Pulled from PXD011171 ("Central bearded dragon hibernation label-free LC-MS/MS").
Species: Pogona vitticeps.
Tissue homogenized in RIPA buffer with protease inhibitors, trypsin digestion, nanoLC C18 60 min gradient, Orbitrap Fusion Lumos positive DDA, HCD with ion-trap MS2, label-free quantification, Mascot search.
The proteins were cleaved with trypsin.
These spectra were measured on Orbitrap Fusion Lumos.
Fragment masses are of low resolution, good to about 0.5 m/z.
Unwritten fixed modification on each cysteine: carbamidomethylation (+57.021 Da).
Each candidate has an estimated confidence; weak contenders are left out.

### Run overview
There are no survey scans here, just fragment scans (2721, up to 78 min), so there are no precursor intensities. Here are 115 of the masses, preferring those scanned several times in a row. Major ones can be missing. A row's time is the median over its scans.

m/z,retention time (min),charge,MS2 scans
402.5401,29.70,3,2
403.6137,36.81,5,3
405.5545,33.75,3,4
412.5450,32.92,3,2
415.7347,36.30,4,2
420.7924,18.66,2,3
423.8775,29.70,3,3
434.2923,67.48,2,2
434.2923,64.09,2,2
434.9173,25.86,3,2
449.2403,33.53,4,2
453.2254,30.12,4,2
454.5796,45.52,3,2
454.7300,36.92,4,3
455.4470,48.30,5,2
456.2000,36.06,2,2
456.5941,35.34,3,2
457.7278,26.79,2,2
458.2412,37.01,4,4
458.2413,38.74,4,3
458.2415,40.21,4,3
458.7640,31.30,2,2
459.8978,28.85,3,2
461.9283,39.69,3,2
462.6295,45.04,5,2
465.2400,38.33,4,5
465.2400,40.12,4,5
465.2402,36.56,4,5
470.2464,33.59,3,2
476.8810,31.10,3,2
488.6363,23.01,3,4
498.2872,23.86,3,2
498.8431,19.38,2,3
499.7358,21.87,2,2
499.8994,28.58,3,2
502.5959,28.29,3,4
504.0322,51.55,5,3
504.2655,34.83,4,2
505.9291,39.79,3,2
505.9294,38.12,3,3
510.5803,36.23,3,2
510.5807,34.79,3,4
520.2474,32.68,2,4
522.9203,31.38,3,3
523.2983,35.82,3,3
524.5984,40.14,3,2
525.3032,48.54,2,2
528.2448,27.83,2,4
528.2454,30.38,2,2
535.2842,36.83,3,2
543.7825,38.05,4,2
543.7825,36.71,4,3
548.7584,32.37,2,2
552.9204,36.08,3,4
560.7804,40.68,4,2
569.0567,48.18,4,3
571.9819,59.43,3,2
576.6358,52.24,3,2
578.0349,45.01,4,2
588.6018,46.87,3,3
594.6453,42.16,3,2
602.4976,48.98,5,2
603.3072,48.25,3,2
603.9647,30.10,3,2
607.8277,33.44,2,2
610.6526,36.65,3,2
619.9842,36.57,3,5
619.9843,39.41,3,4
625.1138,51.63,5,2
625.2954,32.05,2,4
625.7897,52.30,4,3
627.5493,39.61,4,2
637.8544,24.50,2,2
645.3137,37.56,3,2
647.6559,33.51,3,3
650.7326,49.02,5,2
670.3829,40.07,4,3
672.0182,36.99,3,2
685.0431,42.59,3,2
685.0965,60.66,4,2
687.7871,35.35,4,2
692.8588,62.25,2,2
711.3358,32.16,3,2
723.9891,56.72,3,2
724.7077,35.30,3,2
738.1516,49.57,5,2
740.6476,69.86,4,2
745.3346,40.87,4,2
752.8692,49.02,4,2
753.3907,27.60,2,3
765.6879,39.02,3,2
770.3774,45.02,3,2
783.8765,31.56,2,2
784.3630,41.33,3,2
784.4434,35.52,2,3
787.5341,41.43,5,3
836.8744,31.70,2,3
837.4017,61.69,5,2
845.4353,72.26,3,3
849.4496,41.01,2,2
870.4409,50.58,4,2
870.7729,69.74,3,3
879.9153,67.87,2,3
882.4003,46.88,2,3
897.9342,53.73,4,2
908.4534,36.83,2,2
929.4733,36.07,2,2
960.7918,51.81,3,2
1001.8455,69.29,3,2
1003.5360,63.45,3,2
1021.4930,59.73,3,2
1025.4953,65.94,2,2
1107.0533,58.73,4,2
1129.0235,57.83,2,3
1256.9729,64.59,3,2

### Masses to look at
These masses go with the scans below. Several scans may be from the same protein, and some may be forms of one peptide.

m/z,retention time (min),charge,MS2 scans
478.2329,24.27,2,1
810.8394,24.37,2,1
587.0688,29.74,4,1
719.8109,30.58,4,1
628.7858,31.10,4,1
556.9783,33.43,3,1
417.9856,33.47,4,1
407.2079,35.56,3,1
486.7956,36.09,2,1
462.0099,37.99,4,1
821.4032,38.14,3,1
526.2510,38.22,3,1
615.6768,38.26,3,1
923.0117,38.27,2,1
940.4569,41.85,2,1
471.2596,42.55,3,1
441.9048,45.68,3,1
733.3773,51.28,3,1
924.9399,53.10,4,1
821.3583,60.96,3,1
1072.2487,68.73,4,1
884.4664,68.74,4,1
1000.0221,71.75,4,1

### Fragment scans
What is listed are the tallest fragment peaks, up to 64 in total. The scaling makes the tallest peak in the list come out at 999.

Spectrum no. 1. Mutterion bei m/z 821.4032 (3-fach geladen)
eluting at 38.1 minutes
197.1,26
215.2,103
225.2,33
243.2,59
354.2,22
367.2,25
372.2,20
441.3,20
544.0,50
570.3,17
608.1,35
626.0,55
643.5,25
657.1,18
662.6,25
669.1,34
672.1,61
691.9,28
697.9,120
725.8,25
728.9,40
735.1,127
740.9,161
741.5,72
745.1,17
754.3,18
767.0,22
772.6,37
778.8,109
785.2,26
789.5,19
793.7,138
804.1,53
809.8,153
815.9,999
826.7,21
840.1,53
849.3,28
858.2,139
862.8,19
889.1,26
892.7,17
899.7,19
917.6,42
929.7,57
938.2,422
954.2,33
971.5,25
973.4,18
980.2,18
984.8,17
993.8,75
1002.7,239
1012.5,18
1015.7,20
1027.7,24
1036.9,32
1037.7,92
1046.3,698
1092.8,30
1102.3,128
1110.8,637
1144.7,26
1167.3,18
Candidates, best first: not identified

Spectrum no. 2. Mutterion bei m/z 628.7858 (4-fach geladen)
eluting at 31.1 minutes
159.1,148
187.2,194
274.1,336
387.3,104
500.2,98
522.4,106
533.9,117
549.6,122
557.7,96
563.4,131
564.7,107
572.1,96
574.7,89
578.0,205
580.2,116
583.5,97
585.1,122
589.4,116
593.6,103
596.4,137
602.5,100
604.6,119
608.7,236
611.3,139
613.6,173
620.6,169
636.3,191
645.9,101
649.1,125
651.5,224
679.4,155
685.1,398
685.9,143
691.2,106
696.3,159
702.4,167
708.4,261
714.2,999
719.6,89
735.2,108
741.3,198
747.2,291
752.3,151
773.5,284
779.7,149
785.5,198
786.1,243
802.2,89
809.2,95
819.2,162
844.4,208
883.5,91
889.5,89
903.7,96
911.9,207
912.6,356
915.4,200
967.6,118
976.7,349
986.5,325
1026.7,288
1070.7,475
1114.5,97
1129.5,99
Candidates, best first:
1) SADVSTEGETRQHQAAAHSNMER (confident)
Fragment annotation: y5 636.3 | y6 773.5 | y6^2 387.3 | y7 844.4 | y8 915.4 | y9 986.5 | y10 1114.5 | y14^2 819.2 | y15^2 883.5 | y16^2 911.9 | y17^2 976.7 | y18^3 685.1 | y19^2 1070.7 | y19^3 714.2 | b2 159.1 | b3 274.1

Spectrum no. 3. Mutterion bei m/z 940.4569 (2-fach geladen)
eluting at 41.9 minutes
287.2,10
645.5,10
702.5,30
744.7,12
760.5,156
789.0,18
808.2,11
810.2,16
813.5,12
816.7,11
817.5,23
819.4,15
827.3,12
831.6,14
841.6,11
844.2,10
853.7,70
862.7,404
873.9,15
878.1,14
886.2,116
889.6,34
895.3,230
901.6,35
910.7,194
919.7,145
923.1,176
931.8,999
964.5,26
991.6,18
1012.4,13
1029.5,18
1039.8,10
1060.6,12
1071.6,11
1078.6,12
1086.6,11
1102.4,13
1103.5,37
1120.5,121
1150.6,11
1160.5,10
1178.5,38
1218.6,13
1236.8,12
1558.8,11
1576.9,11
Candidates, best first:
1) FREVLDECEARVNSR (confident)
Fragment annotation: y6 702.5 | y9 1120.5 | b6 760.5 | b7 889.6 | b9 1178.5 | b14^2 853.7 | y9-NH3 1103.5 | b2-NH3 287.2 | p-H2O^2 931.8

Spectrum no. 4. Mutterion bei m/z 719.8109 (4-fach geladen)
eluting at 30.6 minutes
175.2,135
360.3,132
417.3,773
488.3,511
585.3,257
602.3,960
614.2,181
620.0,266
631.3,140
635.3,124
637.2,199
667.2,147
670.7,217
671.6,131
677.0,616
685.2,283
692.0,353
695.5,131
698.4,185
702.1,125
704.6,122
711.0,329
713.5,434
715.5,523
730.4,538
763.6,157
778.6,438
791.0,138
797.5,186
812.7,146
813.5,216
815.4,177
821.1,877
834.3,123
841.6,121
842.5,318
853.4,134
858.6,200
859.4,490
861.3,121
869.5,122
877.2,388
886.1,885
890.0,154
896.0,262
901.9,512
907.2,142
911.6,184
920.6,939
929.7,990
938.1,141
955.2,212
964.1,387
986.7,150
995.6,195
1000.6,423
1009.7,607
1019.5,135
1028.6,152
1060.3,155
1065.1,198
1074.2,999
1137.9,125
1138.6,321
Candidates, best first:
1) SSESGRQESGGEGHGLSQSCEQNAGGQR (fairly confident)
Fragment annotation: y1 175.2 | y3 360.3 | y4 417.3 | y5 488.3 | y6 602.3 | y7 730.4 | y8 859.4 | y9 1019.5 | b8 861.3 | b16^2 778.6 | b18^2 886.1 | b19^2 929.7 | b20^2 1009.7 | b21^2 1074.2 | b22^2 1137.9 | b24^3 821.1 | y6-NH3 585.3 | b20-H2O^2 1000.6 | b21-H2O^2 1065.1 | p-H2O^4 715.5

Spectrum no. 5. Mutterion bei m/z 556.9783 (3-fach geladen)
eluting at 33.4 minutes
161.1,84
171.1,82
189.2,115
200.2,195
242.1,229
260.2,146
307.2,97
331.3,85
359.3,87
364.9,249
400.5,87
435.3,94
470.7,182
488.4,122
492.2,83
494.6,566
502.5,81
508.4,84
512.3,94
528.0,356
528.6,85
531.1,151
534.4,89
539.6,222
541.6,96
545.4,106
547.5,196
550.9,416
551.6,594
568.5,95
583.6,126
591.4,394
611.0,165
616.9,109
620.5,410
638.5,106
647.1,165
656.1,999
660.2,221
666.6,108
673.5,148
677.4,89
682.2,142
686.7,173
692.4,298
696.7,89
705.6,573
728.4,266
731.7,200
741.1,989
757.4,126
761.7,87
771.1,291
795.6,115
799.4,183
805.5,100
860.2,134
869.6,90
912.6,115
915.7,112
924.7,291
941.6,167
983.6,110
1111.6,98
Candidates, best first:
1) STAVAKQALAHGVKCK (confident)
Fragment annotation: y2 307.2 | y3 435.3 | y4 534.4 | y5 591.4 | y6 728.4 | y6^2 364.9 | y7 799.4 | y7^2 400.5 | y8 912.6 | y9 983.6 | y9^2 492.2 | y10 1111.6 | y11^2 620.5 | y12^2 656.1 | y13^2 705.6 | y14^2 741.1 | y14^3 494.6 | y15^3 528.0 | b2 189.2 | b3 260.2 | b4 359.3 | b8 757.4 | b10 941.6 | b12^2 568.5 | b14^2 682.2 | b2-H2O 171.1 | b3-H2O 242.1 | b11-H2O^2 531.1 | a2 161.1 | p-H2O^3 550.9

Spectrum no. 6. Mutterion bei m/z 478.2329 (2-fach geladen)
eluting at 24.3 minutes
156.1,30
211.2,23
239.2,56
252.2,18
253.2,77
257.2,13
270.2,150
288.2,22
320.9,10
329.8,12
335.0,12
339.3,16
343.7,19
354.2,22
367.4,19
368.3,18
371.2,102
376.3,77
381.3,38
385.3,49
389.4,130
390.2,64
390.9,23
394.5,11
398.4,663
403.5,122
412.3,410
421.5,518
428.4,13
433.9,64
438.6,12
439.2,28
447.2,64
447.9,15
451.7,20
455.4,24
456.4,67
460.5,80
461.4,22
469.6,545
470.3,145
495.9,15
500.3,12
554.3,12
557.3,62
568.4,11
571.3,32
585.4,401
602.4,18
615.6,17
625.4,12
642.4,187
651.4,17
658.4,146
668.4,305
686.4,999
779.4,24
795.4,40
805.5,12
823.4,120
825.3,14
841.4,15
Candidates, best first:
1) LRDAETHN (confident)
Fragment annotation: y3 371.2 | y5 571.3 | b3 385.3 | b4 456.4 | b5 585.4 | b7 823.4 | b7^2 412.3 | y3-NH3 354.2 | b4-NH3 439.2 | b6-H2O 668.4 | b7-H2O^2 403.5 | a5 557.3 | a6 658.4 | a7 795.4 | y2 or b2 270.2 | y6 or b6 686.4 | p-H2O^2 469.6

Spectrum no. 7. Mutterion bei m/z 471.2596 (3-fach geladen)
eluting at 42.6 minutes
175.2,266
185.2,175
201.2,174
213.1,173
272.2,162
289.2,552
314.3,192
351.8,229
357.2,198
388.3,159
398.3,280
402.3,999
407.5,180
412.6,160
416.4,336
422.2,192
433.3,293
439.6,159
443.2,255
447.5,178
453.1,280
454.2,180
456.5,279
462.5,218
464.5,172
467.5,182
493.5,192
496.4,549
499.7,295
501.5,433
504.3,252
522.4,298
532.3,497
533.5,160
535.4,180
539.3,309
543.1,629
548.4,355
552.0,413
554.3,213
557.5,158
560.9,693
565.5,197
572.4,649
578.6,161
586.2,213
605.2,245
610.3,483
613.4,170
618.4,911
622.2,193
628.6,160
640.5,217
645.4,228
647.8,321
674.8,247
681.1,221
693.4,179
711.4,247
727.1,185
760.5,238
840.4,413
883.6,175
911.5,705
Candidates, best first:
1) LRQPDTEAVLGGR (confident)
Fragment annotation: y1 175.2 | y3 289.2 | y4 402.3 | y5 501.5 | y6 572.4 | b3 398.3 | b5 610.3 | b6 711.4 | b7 840.4 | b8 911.5 | b8^2 456.5 | y3-NH3 272.2 | b6-H2O 693.4

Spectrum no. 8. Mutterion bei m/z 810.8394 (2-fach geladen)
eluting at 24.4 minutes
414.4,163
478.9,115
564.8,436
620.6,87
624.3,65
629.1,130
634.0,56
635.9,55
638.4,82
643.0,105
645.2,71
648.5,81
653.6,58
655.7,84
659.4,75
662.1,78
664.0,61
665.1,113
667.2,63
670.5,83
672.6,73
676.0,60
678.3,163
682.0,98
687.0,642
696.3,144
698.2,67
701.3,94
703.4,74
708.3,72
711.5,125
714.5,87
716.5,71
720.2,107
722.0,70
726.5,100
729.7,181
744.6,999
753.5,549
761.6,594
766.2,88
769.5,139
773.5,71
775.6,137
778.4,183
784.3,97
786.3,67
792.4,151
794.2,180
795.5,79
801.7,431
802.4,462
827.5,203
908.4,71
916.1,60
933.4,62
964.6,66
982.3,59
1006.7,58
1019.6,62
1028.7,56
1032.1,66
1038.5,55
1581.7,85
Candidates, best first: unassigned

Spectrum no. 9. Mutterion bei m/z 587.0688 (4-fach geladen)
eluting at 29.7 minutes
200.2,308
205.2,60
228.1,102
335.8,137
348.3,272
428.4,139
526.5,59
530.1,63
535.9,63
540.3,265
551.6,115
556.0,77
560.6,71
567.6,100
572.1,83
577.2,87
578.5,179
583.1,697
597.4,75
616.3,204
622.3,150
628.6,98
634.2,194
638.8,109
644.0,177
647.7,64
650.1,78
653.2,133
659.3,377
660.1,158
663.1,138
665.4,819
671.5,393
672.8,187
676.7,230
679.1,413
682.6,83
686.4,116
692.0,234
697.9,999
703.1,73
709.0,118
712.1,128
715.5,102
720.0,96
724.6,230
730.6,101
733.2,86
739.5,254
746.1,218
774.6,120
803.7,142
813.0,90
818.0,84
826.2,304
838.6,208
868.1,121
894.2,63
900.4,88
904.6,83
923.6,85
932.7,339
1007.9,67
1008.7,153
Candidates, best first:
1) IGRRPDQQQPQGEGKPIERR (fairly confident)
Fragment annotation: y5^2 335.8 | y7^2 428.4 | y11^2 634.2 | y12^2 697.9 | y14^2 826.2 | b6^2 348.3 | b9^2 540.3 | b13^2 746.1 | b14^2 774.6 | b15^2 838.6 | b18^2 1007.9 | b19^3 724.6 | b11-H2O^2 644.0

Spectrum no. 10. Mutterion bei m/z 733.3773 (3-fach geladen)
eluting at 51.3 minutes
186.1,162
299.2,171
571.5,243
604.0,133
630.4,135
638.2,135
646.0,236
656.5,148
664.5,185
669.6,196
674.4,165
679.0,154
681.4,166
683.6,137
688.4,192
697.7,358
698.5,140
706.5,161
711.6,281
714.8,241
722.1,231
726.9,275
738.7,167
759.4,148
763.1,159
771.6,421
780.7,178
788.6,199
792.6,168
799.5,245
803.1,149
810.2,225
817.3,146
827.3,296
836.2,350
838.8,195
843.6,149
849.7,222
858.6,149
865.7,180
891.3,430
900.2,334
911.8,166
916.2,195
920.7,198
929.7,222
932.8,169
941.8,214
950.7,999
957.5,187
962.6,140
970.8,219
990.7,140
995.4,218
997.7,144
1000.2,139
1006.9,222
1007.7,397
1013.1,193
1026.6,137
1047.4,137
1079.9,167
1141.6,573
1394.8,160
Candidates, best first:
1) NALTQEFGPVPDTARYYKK (confident)
Fragment annotation: y7 929.7 | y9 1141.6 | y9^2 571.5 | y11^2 669.6 | y12 1394.8 | y12^2 697.7 | y13^2 771.6 | y14^2 836.2 | y15^2 900.2 | y16^2 950.7 | b2 186.1 | b3 299.2 | b15^2 799.5 | b17^2 962.6 | b18^2 1026.6

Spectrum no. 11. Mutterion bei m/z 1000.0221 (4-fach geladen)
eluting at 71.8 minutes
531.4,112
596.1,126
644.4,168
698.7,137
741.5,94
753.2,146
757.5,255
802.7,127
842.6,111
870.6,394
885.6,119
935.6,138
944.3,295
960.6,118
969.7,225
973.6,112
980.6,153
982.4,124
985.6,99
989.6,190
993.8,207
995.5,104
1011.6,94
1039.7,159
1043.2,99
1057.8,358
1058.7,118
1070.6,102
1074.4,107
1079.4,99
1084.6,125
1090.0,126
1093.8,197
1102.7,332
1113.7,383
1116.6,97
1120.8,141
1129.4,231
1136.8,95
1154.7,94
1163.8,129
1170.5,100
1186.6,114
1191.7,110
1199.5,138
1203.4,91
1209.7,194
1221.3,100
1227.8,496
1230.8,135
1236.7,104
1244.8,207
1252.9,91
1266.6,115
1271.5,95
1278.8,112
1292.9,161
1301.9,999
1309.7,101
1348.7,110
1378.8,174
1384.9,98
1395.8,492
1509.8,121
Candidates, best first:
1) SLLGRDVTFLKNCVGPEVEAACANPANGSVILLENLR (confident)
Fragment annotation: y4 531.4 | y5 644.4 | y6 757.5 | y7 870.6 | y8 969.7 | y10 1113.7 | y11 1227.8 | y13 1395.8 | y13^2 698.7 | y14 1509.8 | b7 741.5 | b8 842.6 | b9 989.6 | b10 1102.7 | b11 1230.8 | b14^2 802.7 | b17^2 944.3 | b18^2 993.8 | b19^2 1057.8 | b20^2 1093.8 | b21^2 1129.4 | b23^2 1244.8 | b24^2 1301.9 | y13-NH3 1378.8 | b13^2 or b21^3 753.2 | b10-H2O or b20-H2O^2 1084.6

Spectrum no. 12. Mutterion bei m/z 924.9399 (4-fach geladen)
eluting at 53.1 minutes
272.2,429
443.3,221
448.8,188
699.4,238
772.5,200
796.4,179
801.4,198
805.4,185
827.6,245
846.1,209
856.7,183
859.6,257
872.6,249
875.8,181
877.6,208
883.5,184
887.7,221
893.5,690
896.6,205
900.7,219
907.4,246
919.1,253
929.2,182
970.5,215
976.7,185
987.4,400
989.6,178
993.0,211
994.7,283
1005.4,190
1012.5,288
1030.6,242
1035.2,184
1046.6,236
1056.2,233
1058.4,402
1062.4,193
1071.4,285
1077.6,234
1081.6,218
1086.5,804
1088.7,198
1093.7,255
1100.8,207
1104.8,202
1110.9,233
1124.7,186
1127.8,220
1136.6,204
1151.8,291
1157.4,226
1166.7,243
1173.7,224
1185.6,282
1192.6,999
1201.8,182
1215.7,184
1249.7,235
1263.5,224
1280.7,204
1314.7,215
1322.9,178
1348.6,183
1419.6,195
Candidates, best first:
1) NRSEVIQCVPLDTGGMEAGQQYAPTTPPNTPDPR (fairly confident)
Fragment annotation: y2 272.2 | y7 796.4 | y8 893.5 | y11 1192.6 | y12 1263.5 | b7 827.6 | b8 987.4 | b9 1086.5 | y6 or b6 699.4

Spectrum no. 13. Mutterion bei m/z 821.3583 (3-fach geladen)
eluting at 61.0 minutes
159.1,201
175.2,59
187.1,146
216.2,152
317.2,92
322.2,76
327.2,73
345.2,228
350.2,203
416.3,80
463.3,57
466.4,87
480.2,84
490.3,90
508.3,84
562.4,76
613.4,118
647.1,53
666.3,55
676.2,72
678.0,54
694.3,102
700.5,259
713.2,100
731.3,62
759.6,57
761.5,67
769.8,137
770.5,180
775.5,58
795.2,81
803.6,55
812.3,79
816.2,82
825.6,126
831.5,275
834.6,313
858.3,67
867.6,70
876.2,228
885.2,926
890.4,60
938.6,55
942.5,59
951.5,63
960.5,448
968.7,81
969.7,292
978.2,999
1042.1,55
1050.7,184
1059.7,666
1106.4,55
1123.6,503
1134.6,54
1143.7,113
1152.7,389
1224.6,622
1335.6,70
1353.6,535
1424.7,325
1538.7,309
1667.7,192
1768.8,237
Candidates, best first:
1) SAGEYWTENAETYEMSFYKR (confident)
Fragment annotation: y1 175.2 | y3 466.4 | y4 613.4 | y5 700.5 | y6 831.5 | y6^2 416.3 | y7 960.5 | y8 1123.6 | y8^2 562.4 | y9 1224.6 | y10 1353.6 | y11 1424.7 | y11^2 713.2 | y12 1538.7 | y12^2 769.8 | y13 1667.7 | y13^2 834.6 | y14 1768.8 | y14^2 885.2 | y15^2 978.2 | y16^2 1059.7 | y18^2 1152.7 | b3 216.2 | b4 345.2 | b5 508.3 | b6 694.3 | b14^2 816.2 | y7-H2O 942.5 | y10-H2O 1335.6 | y13-H2O^2 825.6 | y16-H2O^2 1050.7 | y18-H2O^2 1143.7 | b4-H2O 327.2 | b5-H2O 490.3 | b6-H2O 676.2 | a4 317.2 | a5 480.2 | a6 666.3

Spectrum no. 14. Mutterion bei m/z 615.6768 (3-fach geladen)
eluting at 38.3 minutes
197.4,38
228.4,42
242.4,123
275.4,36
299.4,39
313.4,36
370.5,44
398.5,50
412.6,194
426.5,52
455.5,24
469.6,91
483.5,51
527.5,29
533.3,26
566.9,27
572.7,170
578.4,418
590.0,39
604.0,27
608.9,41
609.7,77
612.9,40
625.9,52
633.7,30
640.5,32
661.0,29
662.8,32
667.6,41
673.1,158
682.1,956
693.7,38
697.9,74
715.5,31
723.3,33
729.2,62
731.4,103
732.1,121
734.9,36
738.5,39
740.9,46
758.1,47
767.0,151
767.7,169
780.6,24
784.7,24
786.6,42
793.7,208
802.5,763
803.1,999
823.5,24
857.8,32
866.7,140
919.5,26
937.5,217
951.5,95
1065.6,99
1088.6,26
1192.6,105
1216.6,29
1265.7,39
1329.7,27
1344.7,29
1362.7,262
Candidates, best first:
1) IKAAVPSIKHCLDHGAK (confident)
Fragment annotation: y3 275.4 | y6 640.5 | y8 937.5 | y8^2 469.6 | y9 1065.6 | y9^2 533.3 | y10^2 590.0 | y11 1265.7 | y12 1362.7 | y12^2 682.1 | y13^2 731.4 | y14^2 767.0 | y15^2 802.5 | y16^2 866.7 | y16^3 578.4 | b5^2 242.4 | b8 780.6 | y12-H2O 1344.7 | y12-H2O^2 673.1 | y15-H2O^2 793.7

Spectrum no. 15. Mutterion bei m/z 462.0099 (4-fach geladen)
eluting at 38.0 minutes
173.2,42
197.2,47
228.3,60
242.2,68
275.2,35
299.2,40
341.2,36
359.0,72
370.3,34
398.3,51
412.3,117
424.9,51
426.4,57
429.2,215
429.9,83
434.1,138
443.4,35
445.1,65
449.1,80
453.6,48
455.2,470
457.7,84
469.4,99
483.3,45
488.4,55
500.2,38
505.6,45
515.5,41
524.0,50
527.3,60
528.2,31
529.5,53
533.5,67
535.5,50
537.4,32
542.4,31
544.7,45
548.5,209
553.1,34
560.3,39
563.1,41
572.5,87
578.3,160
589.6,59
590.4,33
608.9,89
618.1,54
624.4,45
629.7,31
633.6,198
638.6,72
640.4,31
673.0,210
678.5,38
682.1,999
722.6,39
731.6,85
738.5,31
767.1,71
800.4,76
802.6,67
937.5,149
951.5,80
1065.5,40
Same neutral mass as scan 14, in a different charge state and at about the same time. Shared peaks include scan 14's y8^2, y9, y9^2, y12^2, y13^2, y14^2, y15^2 and y16^3.
Candidates, best first:
1) IKAAVPSIKHCLDHGAK (confident)
Fragment annotation: y3 275.2 | y4 412.3 | y5 527.3 | y6 640.4 | y7 800.4 | y8 937.5 | y8^2 469.4 | y9 1065.5 | y9^2 533.5 | y11^2 633.6 | y12^2 682.1 | y13^2 731.6 | y14^2 767.1 | y15^2 802.6 | y16^3 578.3 | b5 483.3 | y12-H2O^2 673.0 | b9^2 or y12^3 455.2 | p-H2O^4 457.7

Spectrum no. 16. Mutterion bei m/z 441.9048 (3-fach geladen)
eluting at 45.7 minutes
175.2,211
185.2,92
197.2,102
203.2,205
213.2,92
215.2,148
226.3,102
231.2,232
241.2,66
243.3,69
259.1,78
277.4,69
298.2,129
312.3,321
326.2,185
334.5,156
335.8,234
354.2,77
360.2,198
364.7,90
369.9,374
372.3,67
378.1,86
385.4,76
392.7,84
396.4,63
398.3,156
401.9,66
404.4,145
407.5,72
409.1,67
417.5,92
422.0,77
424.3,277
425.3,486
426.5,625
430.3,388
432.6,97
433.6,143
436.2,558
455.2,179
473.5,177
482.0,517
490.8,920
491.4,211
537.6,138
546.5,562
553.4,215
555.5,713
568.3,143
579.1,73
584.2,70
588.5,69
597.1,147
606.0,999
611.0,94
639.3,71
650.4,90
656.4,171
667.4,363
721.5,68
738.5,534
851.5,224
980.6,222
Candidates, best first:
1) (+42.01)-ATEELANKLHR (confident)
Fragment annotation: y1 175.2 | y2 312.3 | y3 425.3 | y3^2 213.2 | y4 553.4 | y4^2 277.4 | y5 667.4 | y5^2 334.5 | y6 738.5 | y6^2 369.9 | y7 851.5 | y7^2 426.5 | y8 980.6 | y8^2 490.8 | y9^2 555.5 | y10^2 606.0 | y10^3 404.4 | b2 215.2 | y5-NH3 650.4 | y6-NH3 721.5 | b2-H2O 197.2 | b3-H2O 326.2 | b4-H2O 455.2 | b5-H2O 568.3 | b6-H2O 639.3 | p-H2O^3 436.2

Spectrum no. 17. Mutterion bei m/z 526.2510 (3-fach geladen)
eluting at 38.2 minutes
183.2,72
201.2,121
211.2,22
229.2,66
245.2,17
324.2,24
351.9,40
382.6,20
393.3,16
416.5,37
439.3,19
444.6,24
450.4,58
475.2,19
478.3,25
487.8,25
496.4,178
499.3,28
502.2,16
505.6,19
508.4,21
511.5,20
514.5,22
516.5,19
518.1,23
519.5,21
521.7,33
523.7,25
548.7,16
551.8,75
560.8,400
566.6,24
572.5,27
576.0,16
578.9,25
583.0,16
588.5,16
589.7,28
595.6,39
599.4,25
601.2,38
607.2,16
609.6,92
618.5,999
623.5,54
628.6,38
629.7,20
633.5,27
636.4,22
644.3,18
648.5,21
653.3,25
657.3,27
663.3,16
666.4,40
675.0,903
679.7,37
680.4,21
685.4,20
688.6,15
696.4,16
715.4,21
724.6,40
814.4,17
Candidates, best first:
1) EVLDECEARVNSR (confident)
Fragment annotation: y6^2 351.9 | y7^2 416.5 | y8^2 496.4 | y9^2 560.8 | y10^2 618.5 | y11^2 675.0 | y12^2 724.6 | b3-H2O 324.2 | a2 201.2 | y10-H2O^2 or y10-NH3^2 609.6

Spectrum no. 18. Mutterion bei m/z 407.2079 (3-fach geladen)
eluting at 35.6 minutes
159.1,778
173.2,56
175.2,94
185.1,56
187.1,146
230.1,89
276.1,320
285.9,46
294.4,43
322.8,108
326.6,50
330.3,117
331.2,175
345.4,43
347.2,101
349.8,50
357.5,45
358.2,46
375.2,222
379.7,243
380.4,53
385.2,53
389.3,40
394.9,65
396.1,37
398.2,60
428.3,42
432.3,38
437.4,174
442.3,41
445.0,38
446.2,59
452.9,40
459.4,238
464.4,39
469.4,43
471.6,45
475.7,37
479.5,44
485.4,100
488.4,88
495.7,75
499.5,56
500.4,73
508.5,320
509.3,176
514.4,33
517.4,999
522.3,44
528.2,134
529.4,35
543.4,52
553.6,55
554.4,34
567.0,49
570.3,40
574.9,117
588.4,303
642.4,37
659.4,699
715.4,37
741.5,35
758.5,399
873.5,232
Candidates, best first:
1) SVCDVAEKGVR (confident)
Fragment annotation: y1 175.2 | y3 331.2 | y4 459.4 | y4^2 230.1 | y5 588.4 | y6 659.4 | y6^2 330.3 | y7 758.5 | y7^2 379.7 | y8 873.5 | y8^2 437.4 | y9^2 517.4 | y10^2 567.0 | b2 187.1 | b3 347.2 | y4-NH3 442.3 | y5-H2O 570.3 | y9-H2O^2 508.5 | a2 159.1

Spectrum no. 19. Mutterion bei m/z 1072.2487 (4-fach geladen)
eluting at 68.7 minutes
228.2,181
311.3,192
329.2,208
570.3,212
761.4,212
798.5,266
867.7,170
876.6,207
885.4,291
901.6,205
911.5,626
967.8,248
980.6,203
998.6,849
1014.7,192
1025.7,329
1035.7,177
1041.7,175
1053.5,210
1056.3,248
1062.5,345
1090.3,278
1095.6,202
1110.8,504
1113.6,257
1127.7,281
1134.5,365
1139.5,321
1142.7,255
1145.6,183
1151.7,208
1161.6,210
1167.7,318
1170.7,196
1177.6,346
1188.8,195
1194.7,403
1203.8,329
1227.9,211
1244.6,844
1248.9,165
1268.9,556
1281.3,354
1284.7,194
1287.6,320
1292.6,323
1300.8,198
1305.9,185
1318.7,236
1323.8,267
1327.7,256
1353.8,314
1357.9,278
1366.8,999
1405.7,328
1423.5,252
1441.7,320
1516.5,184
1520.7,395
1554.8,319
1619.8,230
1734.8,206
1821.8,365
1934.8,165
Candidates, best first: not identified

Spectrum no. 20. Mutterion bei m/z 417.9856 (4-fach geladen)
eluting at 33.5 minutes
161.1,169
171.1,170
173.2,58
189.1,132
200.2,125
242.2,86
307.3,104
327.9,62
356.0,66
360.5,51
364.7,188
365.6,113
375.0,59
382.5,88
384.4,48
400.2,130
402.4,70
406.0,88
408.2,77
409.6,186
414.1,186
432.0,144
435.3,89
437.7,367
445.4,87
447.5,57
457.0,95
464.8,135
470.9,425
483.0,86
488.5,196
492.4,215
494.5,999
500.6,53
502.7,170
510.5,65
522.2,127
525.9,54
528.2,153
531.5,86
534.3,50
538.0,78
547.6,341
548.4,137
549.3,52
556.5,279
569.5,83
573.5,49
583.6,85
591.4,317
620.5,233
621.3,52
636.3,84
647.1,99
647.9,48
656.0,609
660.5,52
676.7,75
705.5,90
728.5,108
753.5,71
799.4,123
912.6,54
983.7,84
The same neutral mass as scan 5, in a different charge state and at about the same time. The peaks in common include scan 5's y8, y9, y9^2, y11^2, y12^2, y13^2, y14^3 and y15^3.
Candidates, best first:
1) STAVAKQALAHGVKCK (confident)
Fragment annotation: y2 307.3 | y3 435.3 | y4 534.3 | y5 591.4 | y6 728.5 | y6^2 364.7 | y7 799.4 | y8 912.6 | y8^2 457.0 | y9 983.7 | y9^2 492.4 | y10^2 556.5 | y11^2 620.5 | y12^2 656.0 | y12^3 437.7 | y13^2 705.5 | y13^3 470.9 | y14^3 494.5 | y15^3 528.2 | b2 189.1 | y5-H2O 573.5 | b2-H2O 171.1 | b3-H2O 242.2 | a2 161.1

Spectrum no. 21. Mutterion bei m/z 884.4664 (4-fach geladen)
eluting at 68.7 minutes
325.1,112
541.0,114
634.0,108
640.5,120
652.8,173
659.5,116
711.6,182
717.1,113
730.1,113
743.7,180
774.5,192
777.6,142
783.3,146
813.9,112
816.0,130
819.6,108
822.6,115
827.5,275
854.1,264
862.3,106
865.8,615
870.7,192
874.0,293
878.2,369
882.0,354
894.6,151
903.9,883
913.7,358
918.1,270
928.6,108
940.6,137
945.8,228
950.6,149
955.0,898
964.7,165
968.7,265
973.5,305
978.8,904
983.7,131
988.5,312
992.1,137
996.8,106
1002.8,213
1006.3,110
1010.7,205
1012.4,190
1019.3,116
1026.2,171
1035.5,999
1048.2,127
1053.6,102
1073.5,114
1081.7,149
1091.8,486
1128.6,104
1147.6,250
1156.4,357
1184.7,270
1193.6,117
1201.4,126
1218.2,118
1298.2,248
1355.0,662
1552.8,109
Candidates, best first:
1) WNTEDKVSHVSTGGGASLELLEGKVLPGVAALSNV (fairly confident)
Fragment annotation: y9 827.5 | y10 940.6 | y21^2 1019.3 | b6 774.5 | b16^2 813.9 | b18^2 913.7 | b19^2 978.8 | b19^3 652.8 | b21^2 1091.8 | b22^2 1156.4 | b23^2 1184.7 | b25^2 1298.2 | b25^3 865.8 | b26^2 1355.0 | b26^3 903.9 | b31^2 1552.8 | b20-H2O^2 1026.2 | y19^2 or b28^3 955.0 | b20^2 or b31^3 1035.5

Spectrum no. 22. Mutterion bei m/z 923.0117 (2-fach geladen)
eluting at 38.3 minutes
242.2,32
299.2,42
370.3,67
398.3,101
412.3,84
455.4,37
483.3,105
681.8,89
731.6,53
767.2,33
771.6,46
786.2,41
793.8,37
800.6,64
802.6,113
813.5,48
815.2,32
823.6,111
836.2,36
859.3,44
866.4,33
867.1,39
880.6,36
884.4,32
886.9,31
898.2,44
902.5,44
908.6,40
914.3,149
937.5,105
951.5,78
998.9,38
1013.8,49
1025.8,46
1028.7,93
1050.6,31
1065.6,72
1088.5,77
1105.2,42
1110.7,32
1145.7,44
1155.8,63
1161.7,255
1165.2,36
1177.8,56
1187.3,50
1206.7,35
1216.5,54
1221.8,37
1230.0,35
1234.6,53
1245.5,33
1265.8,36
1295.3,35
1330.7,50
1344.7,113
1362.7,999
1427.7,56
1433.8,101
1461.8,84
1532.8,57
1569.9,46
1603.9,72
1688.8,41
The same neutral mass as scan 14, in a different charge state and at about the same time. Recurring here: scan 14's y8, y9, y11, y12, y12^2, y13^2, y14^2 and y15^2.
Candidates, best first:
1) IKAAVPSIKHCLDHGAK (confident)
Fragment annotation: y4 412.3 | y8 937.5 | y9 1065.6 | y11 1265.8 | y12 1362.7 | y12^2 681.8 | y13 1461.8 | y13^2 731.6 | y14 1532.8 | y14^2 767.2 | y15 1603.9 | y15^2 802.6 | b2 242.2 | b5 483.3 | b9 908.6 | b13 1433.8 | y10-NH3 1161.7 | y12-H2O 1344.7 | b10-NH3 1028.7 | a5 455.4 | a11 1177.8 | p-H2O^2 914.3

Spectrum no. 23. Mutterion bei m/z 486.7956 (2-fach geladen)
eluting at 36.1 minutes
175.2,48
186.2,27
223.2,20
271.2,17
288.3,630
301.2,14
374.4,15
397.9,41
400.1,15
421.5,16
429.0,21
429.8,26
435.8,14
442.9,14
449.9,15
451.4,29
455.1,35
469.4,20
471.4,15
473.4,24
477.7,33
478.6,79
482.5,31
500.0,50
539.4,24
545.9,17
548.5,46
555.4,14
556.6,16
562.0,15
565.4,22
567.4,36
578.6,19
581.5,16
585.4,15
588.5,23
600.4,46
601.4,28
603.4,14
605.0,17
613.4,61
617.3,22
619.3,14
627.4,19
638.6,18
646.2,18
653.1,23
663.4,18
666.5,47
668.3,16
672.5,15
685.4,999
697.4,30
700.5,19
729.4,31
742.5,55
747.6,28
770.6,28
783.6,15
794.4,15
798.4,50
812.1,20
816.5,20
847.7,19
Candidates, best first: not identified

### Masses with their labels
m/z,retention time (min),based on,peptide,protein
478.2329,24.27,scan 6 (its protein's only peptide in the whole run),LRDAETHN,hexokinase (A0A6J0UWE8) (rests on one peptide)
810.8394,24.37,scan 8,unlabelled,-
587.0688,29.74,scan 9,IGRRPDQQQPQGEGKPIERR,SERBP1
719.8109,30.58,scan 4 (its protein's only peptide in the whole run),SSESGRQESGGEGHGLSQSCEQNAGGQR,LIMD1 (rests on one peptide)
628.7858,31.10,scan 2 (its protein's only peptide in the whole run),SADVSTEGETRQHQAAAHSNMER,XIRP2 (rests on one peptide)
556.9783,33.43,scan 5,STAVAKQALAHGVKCK,ACO2
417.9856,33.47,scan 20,STAVAKQALAHGVKCK,ACO2
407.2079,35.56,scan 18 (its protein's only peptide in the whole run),SVCDVAEKGVR,Perilipin (A0ABM5EM46) (rests on one peptide)
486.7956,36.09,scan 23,unlabelled,-
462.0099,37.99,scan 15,IKAAVPSIKHCLDHGAK,PGK1
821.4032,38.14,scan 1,unlabelled,-
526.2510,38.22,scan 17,EVLDECEARVNSR,UQCRH
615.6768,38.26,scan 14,IKAAVPSIKHCLDHGAK,PGK1
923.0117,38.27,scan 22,IKAAVPSIKHCLDHGAK,PGK1
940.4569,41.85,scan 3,FREVLDECEARVNSR,UQCRH
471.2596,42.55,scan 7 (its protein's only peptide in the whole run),LRQPDTEAVLGGR,CLNS1A (rests on one peptide)
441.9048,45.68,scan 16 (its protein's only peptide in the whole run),(+42.01)-ATEELANKLHR,EFHD2 (rests on one peptide)
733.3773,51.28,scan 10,NALTQEFGPVPDTARYYKK,ACO2
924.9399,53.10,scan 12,NRSEVIQCVPLDTGGMEAGQQYAPTTPPNTPDPR,MYOZ2
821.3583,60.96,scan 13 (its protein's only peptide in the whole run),SAGEYWTENAETYEMSFYKR,CACNA2D1 (rests on one peptide)
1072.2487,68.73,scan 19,unlabelled,-
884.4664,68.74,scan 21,WNTEDKVSHVSTGGGASLELLEGKVLPGVAALSNV,PGK1
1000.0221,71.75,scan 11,SLLGRDVTFLKNCVGPEVEAACANPANGSVILLENLR,PGK1

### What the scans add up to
- Scans 3 and 17: 2 peptides of Cytochrome b-c1 complex subunit 6 (UQCRH, A0ABM5G7Q4). These scans cover residues 43-57 of its 88 residues.
- Scans 5, 10 and 20: 2 peptides of Aconitate hydratase, mitochondrial (ACO2, A0A6J0T4R1). These scans cover residues 398-413 and 636-654 of its 783 residues.
- Scans 11, 14, 15, 21 and 22: 3 peptides of Phosphoglycerate kinase (PGK1, A0A6J0SUG5). These scans cover residues 40-56, 87-123 and 383-417 of its 417 residues.